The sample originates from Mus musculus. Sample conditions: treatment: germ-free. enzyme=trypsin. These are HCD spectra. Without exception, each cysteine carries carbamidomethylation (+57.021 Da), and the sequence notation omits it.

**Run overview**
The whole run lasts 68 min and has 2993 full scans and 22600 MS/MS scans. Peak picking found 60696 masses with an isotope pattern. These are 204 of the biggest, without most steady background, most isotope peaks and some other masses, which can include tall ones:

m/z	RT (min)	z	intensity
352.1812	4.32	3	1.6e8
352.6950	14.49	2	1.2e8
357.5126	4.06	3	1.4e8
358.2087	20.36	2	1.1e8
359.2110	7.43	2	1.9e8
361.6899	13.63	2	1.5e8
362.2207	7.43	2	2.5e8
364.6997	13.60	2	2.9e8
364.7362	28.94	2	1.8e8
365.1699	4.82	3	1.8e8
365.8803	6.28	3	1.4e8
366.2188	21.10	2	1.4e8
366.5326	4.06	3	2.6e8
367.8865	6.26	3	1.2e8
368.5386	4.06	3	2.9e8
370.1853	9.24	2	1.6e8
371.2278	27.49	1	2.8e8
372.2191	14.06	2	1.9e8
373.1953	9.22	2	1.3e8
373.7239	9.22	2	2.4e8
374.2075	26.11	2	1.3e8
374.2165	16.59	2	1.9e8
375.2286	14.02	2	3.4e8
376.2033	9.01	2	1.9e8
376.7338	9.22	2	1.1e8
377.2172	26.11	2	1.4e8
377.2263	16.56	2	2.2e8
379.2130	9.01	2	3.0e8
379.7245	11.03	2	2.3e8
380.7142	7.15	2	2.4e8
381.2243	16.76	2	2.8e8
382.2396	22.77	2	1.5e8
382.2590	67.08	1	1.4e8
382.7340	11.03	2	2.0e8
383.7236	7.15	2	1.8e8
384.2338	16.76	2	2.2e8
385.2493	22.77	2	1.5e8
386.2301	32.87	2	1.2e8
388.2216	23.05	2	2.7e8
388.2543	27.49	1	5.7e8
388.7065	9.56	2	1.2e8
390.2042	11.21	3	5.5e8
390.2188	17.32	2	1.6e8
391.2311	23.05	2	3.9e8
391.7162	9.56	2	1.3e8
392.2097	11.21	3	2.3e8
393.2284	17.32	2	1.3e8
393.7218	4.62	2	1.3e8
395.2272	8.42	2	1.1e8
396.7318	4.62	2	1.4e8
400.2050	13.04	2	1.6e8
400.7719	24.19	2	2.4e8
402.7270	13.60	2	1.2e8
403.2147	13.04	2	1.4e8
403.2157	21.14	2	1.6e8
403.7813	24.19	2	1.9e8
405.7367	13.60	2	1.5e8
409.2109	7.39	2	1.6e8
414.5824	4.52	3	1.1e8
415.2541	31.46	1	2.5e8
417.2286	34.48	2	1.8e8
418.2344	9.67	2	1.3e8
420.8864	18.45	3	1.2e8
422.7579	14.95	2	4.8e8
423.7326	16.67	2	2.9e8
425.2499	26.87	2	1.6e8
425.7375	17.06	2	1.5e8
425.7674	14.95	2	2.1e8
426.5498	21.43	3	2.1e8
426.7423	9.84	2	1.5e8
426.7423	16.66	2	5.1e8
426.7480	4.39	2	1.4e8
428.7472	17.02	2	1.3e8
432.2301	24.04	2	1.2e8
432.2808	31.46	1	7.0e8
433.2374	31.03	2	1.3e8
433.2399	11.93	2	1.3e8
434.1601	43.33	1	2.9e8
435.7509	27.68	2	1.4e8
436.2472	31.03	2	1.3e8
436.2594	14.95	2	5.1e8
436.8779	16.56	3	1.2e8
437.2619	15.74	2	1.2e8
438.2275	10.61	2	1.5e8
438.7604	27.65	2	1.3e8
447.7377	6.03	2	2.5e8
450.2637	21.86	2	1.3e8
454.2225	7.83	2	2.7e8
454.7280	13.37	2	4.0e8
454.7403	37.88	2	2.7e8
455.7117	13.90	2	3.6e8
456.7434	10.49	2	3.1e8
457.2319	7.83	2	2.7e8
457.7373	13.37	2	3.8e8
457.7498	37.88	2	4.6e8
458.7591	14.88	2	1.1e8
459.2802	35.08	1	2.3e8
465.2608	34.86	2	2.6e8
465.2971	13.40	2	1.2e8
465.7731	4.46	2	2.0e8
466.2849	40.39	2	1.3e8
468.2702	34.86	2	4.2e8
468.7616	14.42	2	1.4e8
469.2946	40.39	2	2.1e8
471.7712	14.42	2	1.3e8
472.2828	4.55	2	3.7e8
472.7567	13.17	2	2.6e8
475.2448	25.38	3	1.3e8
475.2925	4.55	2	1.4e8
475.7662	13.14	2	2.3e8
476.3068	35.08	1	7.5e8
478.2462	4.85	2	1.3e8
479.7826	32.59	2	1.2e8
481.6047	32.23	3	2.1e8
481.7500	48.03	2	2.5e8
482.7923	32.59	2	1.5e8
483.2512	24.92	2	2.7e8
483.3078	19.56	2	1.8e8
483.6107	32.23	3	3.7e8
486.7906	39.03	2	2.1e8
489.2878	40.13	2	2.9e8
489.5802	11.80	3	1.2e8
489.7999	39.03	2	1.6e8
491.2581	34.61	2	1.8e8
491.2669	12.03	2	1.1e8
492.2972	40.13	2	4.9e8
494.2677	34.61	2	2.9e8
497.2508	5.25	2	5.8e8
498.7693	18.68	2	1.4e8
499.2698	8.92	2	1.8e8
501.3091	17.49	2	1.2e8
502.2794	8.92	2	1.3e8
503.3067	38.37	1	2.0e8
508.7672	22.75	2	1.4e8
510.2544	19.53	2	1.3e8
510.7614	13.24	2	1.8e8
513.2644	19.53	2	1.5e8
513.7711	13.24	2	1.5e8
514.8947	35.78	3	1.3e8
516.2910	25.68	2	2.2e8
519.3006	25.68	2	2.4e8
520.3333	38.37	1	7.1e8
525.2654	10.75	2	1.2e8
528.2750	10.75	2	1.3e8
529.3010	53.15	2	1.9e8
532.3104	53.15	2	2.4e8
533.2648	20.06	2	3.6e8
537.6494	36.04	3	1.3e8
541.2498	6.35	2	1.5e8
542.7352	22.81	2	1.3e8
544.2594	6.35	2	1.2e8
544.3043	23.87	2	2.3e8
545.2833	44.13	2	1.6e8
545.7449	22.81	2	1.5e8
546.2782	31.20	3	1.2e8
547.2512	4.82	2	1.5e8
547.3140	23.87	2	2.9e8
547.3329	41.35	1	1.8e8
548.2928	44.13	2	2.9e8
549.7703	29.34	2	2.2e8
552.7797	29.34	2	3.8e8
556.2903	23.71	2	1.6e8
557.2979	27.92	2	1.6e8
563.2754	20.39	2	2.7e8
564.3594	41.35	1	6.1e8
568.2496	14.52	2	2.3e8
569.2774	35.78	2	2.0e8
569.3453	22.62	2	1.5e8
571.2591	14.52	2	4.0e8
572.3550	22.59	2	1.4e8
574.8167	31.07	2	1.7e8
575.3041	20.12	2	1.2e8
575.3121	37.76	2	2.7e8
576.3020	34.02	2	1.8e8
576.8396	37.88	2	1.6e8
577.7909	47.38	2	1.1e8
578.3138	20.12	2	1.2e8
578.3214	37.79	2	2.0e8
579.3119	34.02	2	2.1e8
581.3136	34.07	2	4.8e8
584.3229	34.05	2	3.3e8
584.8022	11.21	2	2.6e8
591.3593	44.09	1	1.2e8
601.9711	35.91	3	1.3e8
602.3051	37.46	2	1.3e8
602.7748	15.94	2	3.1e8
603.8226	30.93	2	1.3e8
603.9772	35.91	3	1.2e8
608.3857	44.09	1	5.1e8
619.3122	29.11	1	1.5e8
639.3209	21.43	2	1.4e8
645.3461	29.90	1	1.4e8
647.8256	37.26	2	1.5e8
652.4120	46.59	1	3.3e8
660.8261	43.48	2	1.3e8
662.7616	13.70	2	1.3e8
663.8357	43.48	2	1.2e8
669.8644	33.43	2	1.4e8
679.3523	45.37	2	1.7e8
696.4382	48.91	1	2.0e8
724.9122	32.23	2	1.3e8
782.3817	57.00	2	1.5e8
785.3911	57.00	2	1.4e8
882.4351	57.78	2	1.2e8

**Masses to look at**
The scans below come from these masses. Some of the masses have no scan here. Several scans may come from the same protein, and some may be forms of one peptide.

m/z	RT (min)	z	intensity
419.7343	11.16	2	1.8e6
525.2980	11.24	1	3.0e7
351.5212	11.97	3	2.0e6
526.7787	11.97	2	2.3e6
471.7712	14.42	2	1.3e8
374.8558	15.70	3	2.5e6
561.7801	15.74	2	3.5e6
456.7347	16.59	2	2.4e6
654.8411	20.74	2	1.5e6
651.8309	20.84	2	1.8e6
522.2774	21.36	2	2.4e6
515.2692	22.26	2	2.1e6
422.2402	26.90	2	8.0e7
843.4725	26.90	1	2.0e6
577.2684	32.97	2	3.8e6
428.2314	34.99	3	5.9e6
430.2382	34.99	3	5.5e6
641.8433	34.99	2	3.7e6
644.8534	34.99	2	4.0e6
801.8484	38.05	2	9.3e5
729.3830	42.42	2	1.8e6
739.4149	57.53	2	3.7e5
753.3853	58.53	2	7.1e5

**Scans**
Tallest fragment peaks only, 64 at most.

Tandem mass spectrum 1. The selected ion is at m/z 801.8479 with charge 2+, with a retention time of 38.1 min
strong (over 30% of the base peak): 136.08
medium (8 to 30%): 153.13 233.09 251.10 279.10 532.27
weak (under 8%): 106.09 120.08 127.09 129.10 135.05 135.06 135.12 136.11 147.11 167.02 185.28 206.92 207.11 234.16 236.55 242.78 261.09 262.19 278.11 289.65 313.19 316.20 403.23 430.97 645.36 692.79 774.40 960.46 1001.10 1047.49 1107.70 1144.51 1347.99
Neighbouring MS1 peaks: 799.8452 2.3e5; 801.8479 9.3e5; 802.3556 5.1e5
Assignments: {"153.13": "y1", "316.20": "y2", "403.23": "y3", "532.27": "y4", "645.36": "y5", "774.40": "y6", "960.46": "y8", "1047.49": "y9", "279.10": "b2", "135.12": "y1-H2O", "136.11": "y1-NH3", "1144.51": "y10-NH3", "261.09": "b2-H2O", "251.10": "a2", "278.11": "internal-YN", "136.08": "imm. Y"}
Match: YDYNSGEELESYK(+6.02), 99%
Protein: Serine-threonine kinase receptor-associated protein (Strap, Q9Z1Z2)

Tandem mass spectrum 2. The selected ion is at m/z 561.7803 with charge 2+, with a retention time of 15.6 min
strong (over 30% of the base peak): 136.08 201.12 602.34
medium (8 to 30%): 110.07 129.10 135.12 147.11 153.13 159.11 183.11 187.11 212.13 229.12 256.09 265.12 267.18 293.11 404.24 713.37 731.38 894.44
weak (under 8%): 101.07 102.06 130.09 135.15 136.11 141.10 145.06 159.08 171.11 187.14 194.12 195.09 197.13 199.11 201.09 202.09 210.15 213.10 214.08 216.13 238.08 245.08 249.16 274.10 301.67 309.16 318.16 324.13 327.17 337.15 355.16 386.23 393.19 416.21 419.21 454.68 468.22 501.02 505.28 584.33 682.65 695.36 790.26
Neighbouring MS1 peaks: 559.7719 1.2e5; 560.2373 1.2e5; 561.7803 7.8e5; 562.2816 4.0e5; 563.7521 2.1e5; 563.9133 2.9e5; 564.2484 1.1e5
Assignments: {"153.13": "y1", "210.15": "y2", "267.18": "y3", "404.24": "y4", "505.28": "y5", "602.34": "y6", "301.67": "y6++", "731.38": "y7", "894.44": "y8", "229.12": "b2", "135.12": "y1-H2O", "136.11": "y1-NH3", "386.23": "y4-H2O", "584.33": "y6-H2O", "713.37": "y7-H2O", "201.12": "a2", "171.11": "internal-PT-CO", "195.09": "internal-HG", "199.11": "internal-PT", "265.12": "internal-YE-CO", "293.11": "internal-YE", "393.19": "internal-PTHG", "102.06": "imm. E", "110.07": "imm. H", "136.08": "imm. Y"}
Match: DLYEPTHGGK(+6.02), 99%
Protein: Bifunctional 3'-phosphoadenosine 5'-phosphosulfate synthase 2 (Papss2, O88428)

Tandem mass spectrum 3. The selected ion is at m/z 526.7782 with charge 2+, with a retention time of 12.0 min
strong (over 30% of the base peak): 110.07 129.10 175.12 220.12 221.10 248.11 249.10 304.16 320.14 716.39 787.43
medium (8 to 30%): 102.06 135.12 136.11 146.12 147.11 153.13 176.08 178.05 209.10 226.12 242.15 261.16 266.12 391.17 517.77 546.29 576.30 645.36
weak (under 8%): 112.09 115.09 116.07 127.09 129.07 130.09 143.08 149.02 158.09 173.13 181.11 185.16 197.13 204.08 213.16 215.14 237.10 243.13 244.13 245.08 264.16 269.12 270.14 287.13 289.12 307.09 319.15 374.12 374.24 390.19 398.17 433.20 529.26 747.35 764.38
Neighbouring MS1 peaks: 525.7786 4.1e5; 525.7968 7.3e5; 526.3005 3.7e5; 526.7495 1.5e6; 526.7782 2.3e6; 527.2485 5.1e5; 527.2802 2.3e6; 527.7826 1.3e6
Assignments: {"175.12": "y1", "304.16": "y2", "433.20": "y3", "546.29": "y4", "645.36": "y5", "716.39": "y6", "787.43": "y7", "266.12": "b2", "158.09": "y1-NH3", "287.13": "y2-NH3", "529.26": "y4-NH3", "248.11": "b2-H2O", "249.10": "b2-NH3", "319.15": "b3-H2O", "320.14": "b3-NH3", "390.19": "b4-H2O", "391.17": "b4-NH3", "517.77": "precursor-H2O++", "115.09": "internal-AA-CO", "143.08": "internal-AA", "181.11": "internal-HA-CO", "185.16": "internal-VL-CO", "209.10": "internal-HA", "213.16": "internal-VL", "215.14": "internal-LE-CO", "242.15": "internal-AAV", "243.13": "internal-LE", "102.06": "imm. E", "110.07": "imm. H", "112.09": "imm. R-NH3"}
Match: QHAAVLEER, 99%
Protein: Bifunctional 3'-phosphoadenosine 5'-phosphosulfate synthase 2 (Papss2, O88428)

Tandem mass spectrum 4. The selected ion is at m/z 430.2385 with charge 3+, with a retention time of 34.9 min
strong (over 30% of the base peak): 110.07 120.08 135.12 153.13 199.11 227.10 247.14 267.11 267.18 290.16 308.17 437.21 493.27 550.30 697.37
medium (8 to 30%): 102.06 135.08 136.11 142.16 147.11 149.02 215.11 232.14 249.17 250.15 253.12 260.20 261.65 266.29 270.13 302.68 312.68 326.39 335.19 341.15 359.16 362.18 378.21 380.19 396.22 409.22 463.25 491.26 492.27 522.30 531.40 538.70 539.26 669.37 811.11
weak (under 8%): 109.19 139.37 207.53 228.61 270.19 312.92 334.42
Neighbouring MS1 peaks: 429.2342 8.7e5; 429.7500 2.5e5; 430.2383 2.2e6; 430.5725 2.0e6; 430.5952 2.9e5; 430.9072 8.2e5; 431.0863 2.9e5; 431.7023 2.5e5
Assignments: {"153.13": "y1", "267.18": "y2", "396.22": "y3", "493.27": "y4", "247.14": "y4++", "308.17": "b3", "437.21": "b4", "550.30": "b5", "697.37": "b6", "135.12": "y1-H2O", "136.11": "y1-NH3", "249.17": "y2-H2O", "250.15": "y2-NH3", "378.21": "y3-H2O", "290.16": "b3-H2O", "409.22": "a4", "522.30": "a5", "669.37": "a6", "199.11": "internal-PE-CO", "227.10": "internal-PE", "267.11": "internal-HE", "341.15": "internal-PEN", "362.18": "internal-IHE-H2O", "380.19": "internal-IHE", "102.06": "imm. E", "110.07": "imm. H", "120.08": "imm. F"}
Match: GIHELFVPENK(+6.02), 99%
Protein: Bifunctional 3'-phosphoadenosine 5'-phosphosulfate synthase 2 (Papss2, O88428)

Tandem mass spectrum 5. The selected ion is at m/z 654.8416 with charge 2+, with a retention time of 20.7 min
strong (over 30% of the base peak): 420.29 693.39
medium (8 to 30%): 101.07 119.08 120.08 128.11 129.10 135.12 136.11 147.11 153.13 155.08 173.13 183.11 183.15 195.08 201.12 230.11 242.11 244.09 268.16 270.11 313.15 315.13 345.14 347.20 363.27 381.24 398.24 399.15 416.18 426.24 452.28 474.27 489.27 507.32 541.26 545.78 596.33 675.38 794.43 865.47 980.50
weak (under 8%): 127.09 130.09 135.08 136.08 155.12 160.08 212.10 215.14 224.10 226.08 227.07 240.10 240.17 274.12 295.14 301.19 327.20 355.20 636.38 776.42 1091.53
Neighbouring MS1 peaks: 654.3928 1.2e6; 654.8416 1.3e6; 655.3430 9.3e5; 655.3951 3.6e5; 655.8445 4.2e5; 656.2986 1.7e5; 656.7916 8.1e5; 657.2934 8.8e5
Assignments: {"153.13": "y1", "268.16": "y2", "381.24": "y3", "452.28": "y4", "596.33": "y6", "693.39": "y7", "347.20": "y7++", "794.43": "y8", "865.47": "y9", "980.50": "y10", "201.12": "b2", "135.12": "y1-H2O", "136.11": "y1-NH3", "675.38": "y7-H2O", "776.42": "y8-H2O", "1091.53": "y11-NH3", "545.78": "y11-H2O++", "183.11": "b2-H2O", "173.13": "a2", "301.19": "a3", "127.09": "internal-PG-CO", "155.08": "internal-PG", "212.10": "internal-TQ-H2O", "224.10": "internal-PGS-H2O", "230.11": "internal-TQ", "242.11": "internal-PGS", "244.09": "internal-QD", "313.15": "internal-PGSA", "315.13": "internal-QDA", "345.14": "internal-TQD", "416.18": "internal-TQDA", "426.24": "internal-PGSAL", "541.26": "internal-PGSALD", "101.07": "imm. Q"}
Match: VTQDATPGSALDK(+6.02), 99%
Protein: Hydroxymethylglutaryl-CoA synthase, cytoplasmic (Hmgcs1, Q8JZK9)

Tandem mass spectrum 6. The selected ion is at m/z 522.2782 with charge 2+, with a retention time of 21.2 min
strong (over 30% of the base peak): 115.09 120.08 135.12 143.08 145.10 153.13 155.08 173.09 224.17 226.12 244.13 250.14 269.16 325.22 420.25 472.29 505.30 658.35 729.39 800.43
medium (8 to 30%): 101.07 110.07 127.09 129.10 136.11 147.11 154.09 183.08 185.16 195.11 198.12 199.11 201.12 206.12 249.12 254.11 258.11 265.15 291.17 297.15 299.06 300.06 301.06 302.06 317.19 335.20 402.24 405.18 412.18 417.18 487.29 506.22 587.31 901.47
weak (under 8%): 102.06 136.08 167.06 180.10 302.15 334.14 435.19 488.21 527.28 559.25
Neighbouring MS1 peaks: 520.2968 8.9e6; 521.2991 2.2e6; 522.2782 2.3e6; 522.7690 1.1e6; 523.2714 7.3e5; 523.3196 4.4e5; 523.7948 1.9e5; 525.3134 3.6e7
Assignments: {"153.13": "y1", "224.17": "y2", "325.22": "y3", "472.29": "y4", "587.31": "y5", "658.35": "y6", "729.39": "y7", "800.43": "y8", "901.47": "y9", "143.08": "b2", "244.13": "b3", "135.12": "y1-H2O", "136.11": "y1-NH3", "226.12": "b3-H2O", "297.15": "b4-H2O", "115.09": "a2", "145.10": "internal-AT-CO", "155.08": "internal-AT-H2O", "173.09": "internal-AT", "249.12": "internal-FT", "258.11": "internal-AAD", "334.14": "internal-ADF", "405.18": "internal-AADF", "435.19": "internal-ADFT", "120.08": "imm. F"}
Match: AATAAADFTAK(+6.02), 99%
Protein: Serine-threonine kinase receptor-associated protein (Strap, Q9Z1Z2)

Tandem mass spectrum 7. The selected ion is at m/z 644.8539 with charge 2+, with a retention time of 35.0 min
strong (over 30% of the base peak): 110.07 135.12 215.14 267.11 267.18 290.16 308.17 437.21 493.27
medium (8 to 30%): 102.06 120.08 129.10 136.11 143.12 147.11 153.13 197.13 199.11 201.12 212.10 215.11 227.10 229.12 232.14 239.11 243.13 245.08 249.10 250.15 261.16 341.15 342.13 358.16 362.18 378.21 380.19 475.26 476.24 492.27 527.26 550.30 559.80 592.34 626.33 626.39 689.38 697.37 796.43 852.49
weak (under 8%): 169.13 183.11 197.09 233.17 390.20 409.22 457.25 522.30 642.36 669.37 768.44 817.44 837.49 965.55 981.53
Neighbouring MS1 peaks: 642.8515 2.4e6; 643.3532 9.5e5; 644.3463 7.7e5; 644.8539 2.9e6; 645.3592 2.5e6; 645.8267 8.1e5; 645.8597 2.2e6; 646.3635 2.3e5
Same neutral mass as scan 4, in a different charge state and at about the same time. The peaks in common include scan 4's b3, b4, b5, b6, y1, y2 and y4.
Assignments: {"153.13": "y1", "267.18": "y2", "493.27": "y4", "592.34": "y5", "852.49": "y7", "981.53": "y8", "559.80": "y9++", "308.17": "b3", "437.21": "b4", "550.30": "b5", "697.37": "b6", "796.43": "b7", "135.12": "y1-H2O", "136.11": "y1-NH3", "250.15": "y2-NH3", "378.21": "y3-H2O", "475.26": "y4-H2O", "476.24": "y4-NH3", "290.16": "b3-H2O", "143.12": "a2", "409.22": "a4", "522.30": "a5", "669.37": "a6", "768.44": "a7", "169.13": "internal-VP-CO", "197.13": "internal-VP", "199.11": "internal-PE-CO", "215.14": "internal-EL-CO", "227.10": "internal-PE", "233.17": "internal-LF-CO", "239.11": "internal-HE-CO", "243.13": "internal-EL", "249.10": "internal-HE-H2O", "261.16": "internal-LF", "267.11": "internal-HE", "341.15": "internal-PEN", "362.18": "internal-IHE-H2O", "380.19": "internal-IHE", "390.20": "internal-ELF", "527.26": "internal-HELF", "102.06": "imm. E", "110.07": "imm. H", "120.08": "imm. F"}
Match: GIHELFVPENK(+6.02), 99%
Protein: Bifunctional 3'-phosphoadenosine 5'-phosphosulfate synthase 2 (Papss2, O88428)

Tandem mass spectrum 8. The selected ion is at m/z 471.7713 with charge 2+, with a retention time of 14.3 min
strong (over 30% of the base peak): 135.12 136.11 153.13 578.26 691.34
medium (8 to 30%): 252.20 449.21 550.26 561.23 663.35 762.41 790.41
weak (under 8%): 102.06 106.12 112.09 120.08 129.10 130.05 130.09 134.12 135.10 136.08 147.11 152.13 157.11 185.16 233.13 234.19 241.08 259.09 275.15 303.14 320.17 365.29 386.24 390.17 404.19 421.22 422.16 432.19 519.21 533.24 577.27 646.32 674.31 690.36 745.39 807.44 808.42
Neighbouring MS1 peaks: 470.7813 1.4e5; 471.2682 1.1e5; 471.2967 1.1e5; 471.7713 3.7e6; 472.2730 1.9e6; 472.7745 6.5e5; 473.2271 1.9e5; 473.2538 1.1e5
Assignments: {"153.13": "y1", "252.20": "y2", "365.29": "y3", "449.21": "b4", "578.26": "b5", "691.34": "b6", "790.41": "b7", "135.12": "y1-H2O", "136.11": "y1-NH3", "234.19": "y2-H2O", "421.22": "a4", "550.26": "a5", "663.35": "a6", "762.41": "a7", "102.06": "imm. E"}
Match: DHVPELVK(+6.02), 85%
Protein: N-myc proto-oncogene protein (Mycn, P03966)

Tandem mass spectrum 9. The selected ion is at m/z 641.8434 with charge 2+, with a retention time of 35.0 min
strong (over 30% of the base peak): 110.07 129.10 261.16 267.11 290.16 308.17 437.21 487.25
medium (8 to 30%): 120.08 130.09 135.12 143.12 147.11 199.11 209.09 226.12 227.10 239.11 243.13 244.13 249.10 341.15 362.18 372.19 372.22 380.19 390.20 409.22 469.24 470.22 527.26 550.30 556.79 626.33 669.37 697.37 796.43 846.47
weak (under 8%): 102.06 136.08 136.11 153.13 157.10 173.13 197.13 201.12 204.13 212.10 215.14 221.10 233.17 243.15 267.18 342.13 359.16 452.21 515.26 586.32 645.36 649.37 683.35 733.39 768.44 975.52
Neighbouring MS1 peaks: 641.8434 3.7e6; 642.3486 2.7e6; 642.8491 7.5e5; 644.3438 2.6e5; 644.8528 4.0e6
Relative to scan 7, this peptide measures about 6.02 Da lighter. Recurring here: scan 7's b3, b4, b5, b6 and b7. Moved by the same mass: scan 7's y1 to 147.11, y2 to 261.16, y4 to 487.25, y5 to 586.32, y7 to 846.47.
Assignments: {"147.11": "y1", "261.16": "y2", "390.20": "y3", "487.25": "y4", "586.32": "y5", "733.39": "y6", "846.47": "y7", "975.52": "y8", "556.79": "y9++", "308.17": "b3", "437.21": "b4", "550.30": "b5", "697.37": "b6", "796.43": "b7", "129.10": "y1-H2O", "130.09": "y1-NH3", "243.15": "y2-H2O", "244.13": "y2-NH3", "372.19": "y3-H2O", "469.24": "y4-H2O", "470.22": "y4-NH3", "290.16": "b3-H2O", "143.12": "a2", "409.22": "a4", "669.37": "a6", "768.44": "a7", "197.13": "internal-VP", "199.11": "internal-PE-CO", "209.09": "internal-PE-H2O", "215.14": "internal-EL-CO", "227.10": "internal-PE", "239.11": "internal-HE-CO", "243.13": "internal-EL", "249.10": "internal-HE-H2O", "267.11": "internal-HE", "341.15": "internal-PEN", "362.18": "internal-IHE-H2O", "380.19": "internal-IHE", "527.26": "internal-HELF", "102.06": "imm. E", "110.07": "imm. H", "120.08": "imm. F"}
Match: GIHELFVPENK, 99%
Protein: Bifunctional 3'-phosphoadenosine 5'-phosphosulfate synthase 2 (Papss2, O88428)

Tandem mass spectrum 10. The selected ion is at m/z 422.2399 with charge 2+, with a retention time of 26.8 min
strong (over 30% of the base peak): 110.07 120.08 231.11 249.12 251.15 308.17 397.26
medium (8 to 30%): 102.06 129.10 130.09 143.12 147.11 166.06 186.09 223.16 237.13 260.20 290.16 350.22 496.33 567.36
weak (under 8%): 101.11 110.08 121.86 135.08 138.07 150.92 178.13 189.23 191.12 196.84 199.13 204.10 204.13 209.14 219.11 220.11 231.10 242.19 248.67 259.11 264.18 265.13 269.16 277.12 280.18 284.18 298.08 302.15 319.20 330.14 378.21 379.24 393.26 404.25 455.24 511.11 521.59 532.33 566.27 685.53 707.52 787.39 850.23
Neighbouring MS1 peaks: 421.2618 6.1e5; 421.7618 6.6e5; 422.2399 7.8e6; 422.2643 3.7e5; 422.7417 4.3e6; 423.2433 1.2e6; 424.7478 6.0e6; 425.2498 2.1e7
Assignments: {"147.11": "y1", "260.20": "y2", "397.26": "y3", "496.33": "y4", "248.67": "y4++", "567.36": "y5", "284.18": "y5++", "277.12": "b2", "129.10": "y1-H2O", "130.09": "y1-NH3", "242.19": "y2-H2O", "379.24": "y3-H2O", "259.11": "b2-H2O", "330.14": "b3-H2O", "566.27": "b5-H2O", "102.06": "a1", "249.12": "a2", "191.12": "internal-FA-CO", "209.14": "internal-VH-CO", "219.11": "internal-FA", "223.16": "internal-HL-CO", "237.13": "internal-VH", "251.15": "internal-HL", "308.17": "internal-AVH", "350.22": "internal-VHL", "455.24": "internal-FAVH", "101.11": "imm. K", "110.07": "imm. H", "120.08": "imm. F"}
Match: EFAVHLK, 85%; HLGFELK, 10%
Protein: Mucin-2 (Muc2, Q80Z19)

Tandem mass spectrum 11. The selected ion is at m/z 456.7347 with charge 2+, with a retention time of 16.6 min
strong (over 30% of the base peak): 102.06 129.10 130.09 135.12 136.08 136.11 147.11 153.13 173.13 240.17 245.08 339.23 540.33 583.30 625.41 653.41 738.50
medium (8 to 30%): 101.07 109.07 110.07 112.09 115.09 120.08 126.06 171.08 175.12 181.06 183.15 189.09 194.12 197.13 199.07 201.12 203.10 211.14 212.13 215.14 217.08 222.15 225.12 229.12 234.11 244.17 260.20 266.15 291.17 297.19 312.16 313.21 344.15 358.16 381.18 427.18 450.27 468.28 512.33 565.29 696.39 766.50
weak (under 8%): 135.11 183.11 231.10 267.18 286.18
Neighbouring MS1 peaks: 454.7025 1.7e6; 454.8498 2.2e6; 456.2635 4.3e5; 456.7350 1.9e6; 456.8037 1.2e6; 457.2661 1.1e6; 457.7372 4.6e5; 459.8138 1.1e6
Assignments: {"153.13": "y1", "240.17": "y2", "339.23": "y3", "468.28": "y4", "583.30": "y5", "696.39": "y6", "217.08": "b2", "135.12": "y1-H2O", "136.11": "y1-NH3", "222.15": "y2-H2O", "450.27": "y4-H2O", "565.29": "y5-H2O", "199.07": "b2-H2O", "312.16": "b3-H2O", "427.18": "b4-H2O", "102.06": "a1", "189.09": "a2", "344.15": "internal-DEV", "358.16": "internal-LDE"}
Match: ESLDEVSK(+6.02), 99%
Protein: Mitochondrial import inner membrane translocase subunit TIM44 (Timm44, O35857)

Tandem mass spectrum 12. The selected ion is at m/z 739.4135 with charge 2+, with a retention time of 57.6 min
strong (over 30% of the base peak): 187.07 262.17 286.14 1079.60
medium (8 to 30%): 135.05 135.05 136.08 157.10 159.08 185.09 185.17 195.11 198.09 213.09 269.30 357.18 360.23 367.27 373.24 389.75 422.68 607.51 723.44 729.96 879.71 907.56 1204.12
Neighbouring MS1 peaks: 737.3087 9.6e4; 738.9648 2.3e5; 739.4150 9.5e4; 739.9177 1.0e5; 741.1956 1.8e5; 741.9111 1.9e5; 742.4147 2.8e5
Assignments: {"367.27": "y3", "723.44": "y6", "907.56": "y8", "1079.60": "y10", "187.07": "b2", "286.14": "b3", "159.08": "a2", "357.18": "internal-QLD"}
Match: GEVLGDALQLDTLK(+6.02), 90%
Protein: Nuclear mitotic apparatus protein 1 (Numa1, E9Q7G0)

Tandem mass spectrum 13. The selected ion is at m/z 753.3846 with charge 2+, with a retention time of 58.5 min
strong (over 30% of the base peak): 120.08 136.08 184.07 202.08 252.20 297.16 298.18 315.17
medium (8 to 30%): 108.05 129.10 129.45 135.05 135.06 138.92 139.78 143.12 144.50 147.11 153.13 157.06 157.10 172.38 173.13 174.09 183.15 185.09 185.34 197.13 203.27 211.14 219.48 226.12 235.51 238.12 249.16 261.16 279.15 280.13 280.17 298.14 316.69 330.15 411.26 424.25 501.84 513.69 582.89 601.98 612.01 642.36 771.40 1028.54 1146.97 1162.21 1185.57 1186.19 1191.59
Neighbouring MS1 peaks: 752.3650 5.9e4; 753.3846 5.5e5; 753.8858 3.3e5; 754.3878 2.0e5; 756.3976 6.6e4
Assignments: {"153.13": "y1", "252.20": "y2", "424.25": "y4", "642.36": "y6", "771.40": "y7", "1028.54": "y10", "1191.59": "y11", "202.08": "b2", "315.17": "b3", "184.07": "b2-H2O", "297.16": "b3-H2O", "298.14": "b3-NH3", "174.09": "a2", "120.08": "imm. F", "136.08": "imm. Y"}
Match: NSIYSGLEAFGDVK(+6.02), 99%
Protein: Hydroxymethylglutaryl-CoA synthase, cytoplasmic (Hmgcs1, Q8JZK9)

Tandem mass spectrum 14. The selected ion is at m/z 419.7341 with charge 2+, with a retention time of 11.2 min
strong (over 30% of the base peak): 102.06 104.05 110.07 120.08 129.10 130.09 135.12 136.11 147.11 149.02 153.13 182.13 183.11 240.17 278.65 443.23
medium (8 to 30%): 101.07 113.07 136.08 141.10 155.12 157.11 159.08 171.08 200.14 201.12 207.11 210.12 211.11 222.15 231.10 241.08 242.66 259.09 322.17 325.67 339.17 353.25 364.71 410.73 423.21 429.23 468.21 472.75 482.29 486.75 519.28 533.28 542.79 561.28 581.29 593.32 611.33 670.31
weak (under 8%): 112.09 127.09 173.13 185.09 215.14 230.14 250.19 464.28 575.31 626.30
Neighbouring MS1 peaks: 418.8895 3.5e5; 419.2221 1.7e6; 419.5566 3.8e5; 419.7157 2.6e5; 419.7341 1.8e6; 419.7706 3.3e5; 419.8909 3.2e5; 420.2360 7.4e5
Assignments: {"153.13": "y1", "240.17": "y2", "353.25": "y3", "482.29": "y4", "611.33": "y5", "135.12": "y1-H2O", "136.11": "y1-NH3", "222.15": "y2-H2O", "464.28": "y4-H2O", "593.32": "y5-H2O", "210.12": "b2-H2O", "211.11": "b2-NH3", "339.17": "b3-H2O", "468.21": "b4-H2O", "581.29": "b5-H2O", "101.07": "a1", "200.14": "a2", "410.73": "precursor-H2O++", "102.06": "imm. E"}
Match: QVEELSK(+6.02), 99%
Protein: Nuclear mitotic apparatus protein 1 (Numa1, E9Q7G0) (or a close relative)

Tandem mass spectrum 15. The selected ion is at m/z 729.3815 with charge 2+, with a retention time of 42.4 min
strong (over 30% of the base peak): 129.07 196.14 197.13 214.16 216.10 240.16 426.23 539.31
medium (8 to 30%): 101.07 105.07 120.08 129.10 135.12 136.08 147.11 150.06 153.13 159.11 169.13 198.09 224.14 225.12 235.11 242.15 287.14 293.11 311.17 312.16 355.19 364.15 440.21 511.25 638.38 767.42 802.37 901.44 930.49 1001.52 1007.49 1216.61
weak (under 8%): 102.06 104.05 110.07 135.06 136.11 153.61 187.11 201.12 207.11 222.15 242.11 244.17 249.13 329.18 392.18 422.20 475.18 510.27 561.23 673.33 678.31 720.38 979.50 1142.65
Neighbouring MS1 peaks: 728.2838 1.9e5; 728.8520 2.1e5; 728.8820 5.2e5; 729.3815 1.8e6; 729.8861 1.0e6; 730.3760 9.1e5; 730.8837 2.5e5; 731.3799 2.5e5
Assignments: {"153.13": "y1", "240.16": "y2", "355.19": "y3", "426.23": "y4", "539.31": "y5", "638.38": "y6", "767.42": "y7", "930.49": "y8", "1001.52": "y9", "1216.61": "y11", "242.15": "b2", "329.18": "b3", "135.12": "y1-H2O", "136.11": "y1-NH3", "222.15": "y2-H2O", "224.14": "b2-H2O", "225.12": "b2-NH3", "311.17": "b3-H2O", "312.16": "b3-NH3", "440.21": "b4-NH3", "510.27": "b5-H2O", "511.25": "b5-NH3", "673.33": "b6-H2O", "802.37": "b7-H2O", "901.44": "b8-H2O", "101.07": "a1", "214.16": "a2", "720.38": "precursor-H2O++", "198.09": "internal-SQ-H2O", "201.12": "internal-IS", "207.11": "internal-AY-CO", "216.10": "internal-SQ", "235.11": "internal-AY", "287.14": "internal-SQA", "293.11": "internal-YE", "364.15": "internal-AYE", "392.18": "internal-YEV", "102.06": "imm. E", "136.08": "imm. Y"}
Match: QISQAYEVLADSK(+6.02), 99%
Protein: DnaJ homolog subfamily A member 1 (Dnaja1, P63037)

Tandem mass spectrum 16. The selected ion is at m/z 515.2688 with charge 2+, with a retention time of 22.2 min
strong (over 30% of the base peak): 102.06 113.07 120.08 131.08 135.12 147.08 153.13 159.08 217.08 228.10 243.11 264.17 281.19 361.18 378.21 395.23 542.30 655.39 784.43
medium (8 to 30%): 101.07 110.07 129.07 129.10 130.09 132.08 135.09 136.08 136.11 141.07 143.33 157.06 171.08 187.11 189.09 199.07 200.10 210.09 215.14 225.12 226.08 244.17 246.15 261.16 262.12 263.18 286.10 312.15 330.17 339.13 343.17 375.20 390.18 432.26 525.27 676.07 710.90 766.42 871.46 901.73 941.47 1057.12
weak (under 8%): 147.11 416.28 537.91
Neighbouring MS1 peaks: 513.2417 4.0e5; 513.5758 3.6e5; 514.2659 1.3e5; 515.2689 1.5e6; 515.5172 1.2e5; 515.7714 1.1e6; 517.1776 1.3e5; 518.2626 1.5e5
Assignments: {"153.13": "y1", "281.19": "y2", "395.23": "y3", "542.30": "y4", "655.39": "y5", "784.43": "y6", "871.46": "y7", "159.08": "b2", "135.12": "y1-H2O", "136.11": "y1-NH3", "263.18": "y2-H2O", "264.17": "y2-NH3", "378.21": "y3-NH3", "525.27": "y4-NH3", "766.42": "y6-H2O", "941.47": "y8-NH3", "141.07": "b2-H2O", "228.10": "b3-H2O", "131.08": "a2", "189.09": "internal-SE-CO", "199.07": "internal-SE-H2O", "217.08": "internal-SE", "243.11": "internal-NQ", "261.16": "internal-LF", "262.12": "internal-FN", "312.15": "internal-SEL-H2O", "330.17": "internal-SEL", "375.20": "internal-LFN", "390.18": "internal-FNQ", "101.07": "imm. Q", "102.06": "imm. E", "120.08": "imm. F"}
Match: ASSELFNQK(+6.02), 99%
Protein: Hydroxymethylglutaryl-CoA synthase, cytoplasmic (Hmgcs1, Q8JZK9)

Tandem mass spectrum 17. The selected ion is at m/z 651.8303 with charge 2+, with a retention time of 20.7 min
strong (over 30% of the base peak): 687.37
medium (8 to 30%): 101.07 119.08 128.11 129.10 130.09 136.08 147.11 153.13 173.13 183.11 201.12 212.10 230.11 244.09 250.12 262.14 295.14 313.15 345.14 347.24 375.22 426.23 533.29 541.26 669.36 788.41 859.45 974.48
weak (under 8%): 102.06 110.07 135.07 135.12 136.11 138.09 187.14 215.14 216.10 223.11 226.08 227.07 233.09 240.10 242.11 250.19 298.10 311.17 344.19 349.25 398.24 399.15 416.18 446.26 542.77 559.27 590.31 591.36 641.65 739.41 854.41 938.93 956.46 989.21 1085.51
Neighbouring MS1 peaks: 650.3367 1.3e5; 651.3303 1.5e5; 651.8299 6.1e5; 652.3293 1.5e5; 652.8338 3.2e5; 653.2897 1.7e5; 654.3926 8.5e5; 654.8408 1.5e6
Compared with scan 5, the neutral mass is about 6.02 Da lighter. The peaks in common include that scan's b2. Moved by the same mass: that scan's y1 to 147.11, y2 to 262.14, y3 to 375.22, y4 to 446.26, y6 to 590.31.
Assignments: {"147.11": "y1", "262.14": "y2", "375.22": "y3", "446.26": "y4", "533.29": "y5", "590.31": "y6", "687.37": "y7", "344.19": "y7++", "788.41": "y8", "859.45": "y9", "974.48": "y10", "201.12": "b2", "129.10": "y1-H2O", "130.09": "y1-NH3", "669.36": "y7-H2O", "956.46": "y10-H2O", "1085.51": "y11-NH3", "542.77": "y11-H2O++", "183.11": "b2-H2O", "311.17": "b3-H2O", "173.13": "a2", "212.10": "internal-TQ-H2O", "216.10": "internal-GSA", "230.11": "internal-TQ", "242.11": "internal-PGS", "244.09": "internal-QD", "313.15": "internal-PGSA", "345.14": "internal-TQD", "416.18": "internal-TQDA", "426.23": "internal-PGSAL", "541.26": "internal-PGSALD", "101.07": "imm. Q"}
Match: VTQDATPGSALDK, 99%
Protein: Hydroxymethylglutaryl-CoA synthase, cytoplasmic (Hmgcs1, Q8JZK9)

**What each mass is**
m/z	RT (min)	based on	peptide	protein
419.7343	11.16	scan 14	QVEELSK(+6.02)	Numa1 (or a close relative)
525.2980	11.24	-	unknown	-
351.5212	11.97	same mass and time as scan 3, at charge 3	QHAAVLEER	Papss2
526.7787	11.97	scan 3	QHAAVLEER	Papss2
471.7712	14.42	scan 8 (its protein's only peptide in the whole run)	DHVPELVK(+6.02)	Mycn (rests on one peptide)
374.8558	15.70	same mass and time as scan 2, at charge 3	DLYEPTHGGK(+6.02)	Papss2
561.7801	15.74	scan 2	DLYEPTHGGK(+6.02)	Papss2
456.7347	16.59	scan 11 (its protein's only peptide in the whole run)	ESLDEVSK(+6.02)	Timm44 (rests on one peptide)
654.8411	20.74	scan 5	VTQDATPGSALDK(+6.02)	Hmgcs1
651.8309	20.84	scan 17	VTQDATPGSALDK	Hmgcs1
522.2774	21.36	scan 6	AATAAADFTAK(+6.02)	Strap
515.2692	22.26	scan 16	ASSELFNQK(+6.02)	Hmgcs1
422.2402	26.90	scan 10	EFAVHLK	Muc2
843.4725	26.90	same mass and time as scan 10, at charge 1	EFAVHLK	Muc2
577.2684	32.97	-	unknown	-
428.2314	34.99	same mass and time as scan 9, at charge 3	GIHELFVPENK	Papss2
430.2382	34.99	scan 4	GIHELFVPENK(+6.02)	Papss2
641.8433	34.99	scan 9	GIHELFVPENK	Papss2
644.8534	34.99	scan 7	GIHELFVPENK(+6.02)	Papss2
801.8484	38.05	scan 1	YDYNSGEELESYK(+6.02)	Strap
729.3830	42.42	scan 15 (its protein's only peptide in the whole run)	QISQAYEVLADSK(+6.02)	Dnaja1 (rests on one peptide)
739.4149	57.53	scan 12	GEVLGDALQLDTLK(+6.02)	Numa1
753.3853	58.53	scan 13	NSIYSGLEAFGDVK(+6.02)	Hmgcs1

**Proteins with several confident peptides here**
- Scans 1 and 6: 2 peptides of Serine-threonine kinase receptor-associated protein (Strap, Q9Z1Z2). These scans cover residues 74-84 and 250-262 of its 350 residues.
- Scans 2, 3, 4, 7 and 9: 3 peptides of Bifunctional 3'-phosphoadenosine 5'-phosphosulfate synthase 2 (Papss2, O88428). These scans cover residues 224-234, 467-475 and 531-540 of its 621 residues.
- Scans 5, 13, 16 and 17: 3 peptides of Hydroxymethylglutaryl-CoA synthase, cytoplasmic (Hmgcs1, Q8JZK9). These scans cover residues 292-305, 322-330 and 388-400 of its 520 residues.
- Scans 12 and 14: 2 peptides of Nuclear mitotic apparatus protein 1 (Numa1, E9Q7G0). These scans cover residues 404-417 and 1532-1538 of its 2094 residues. 1 of the peptides could also come from a close relative.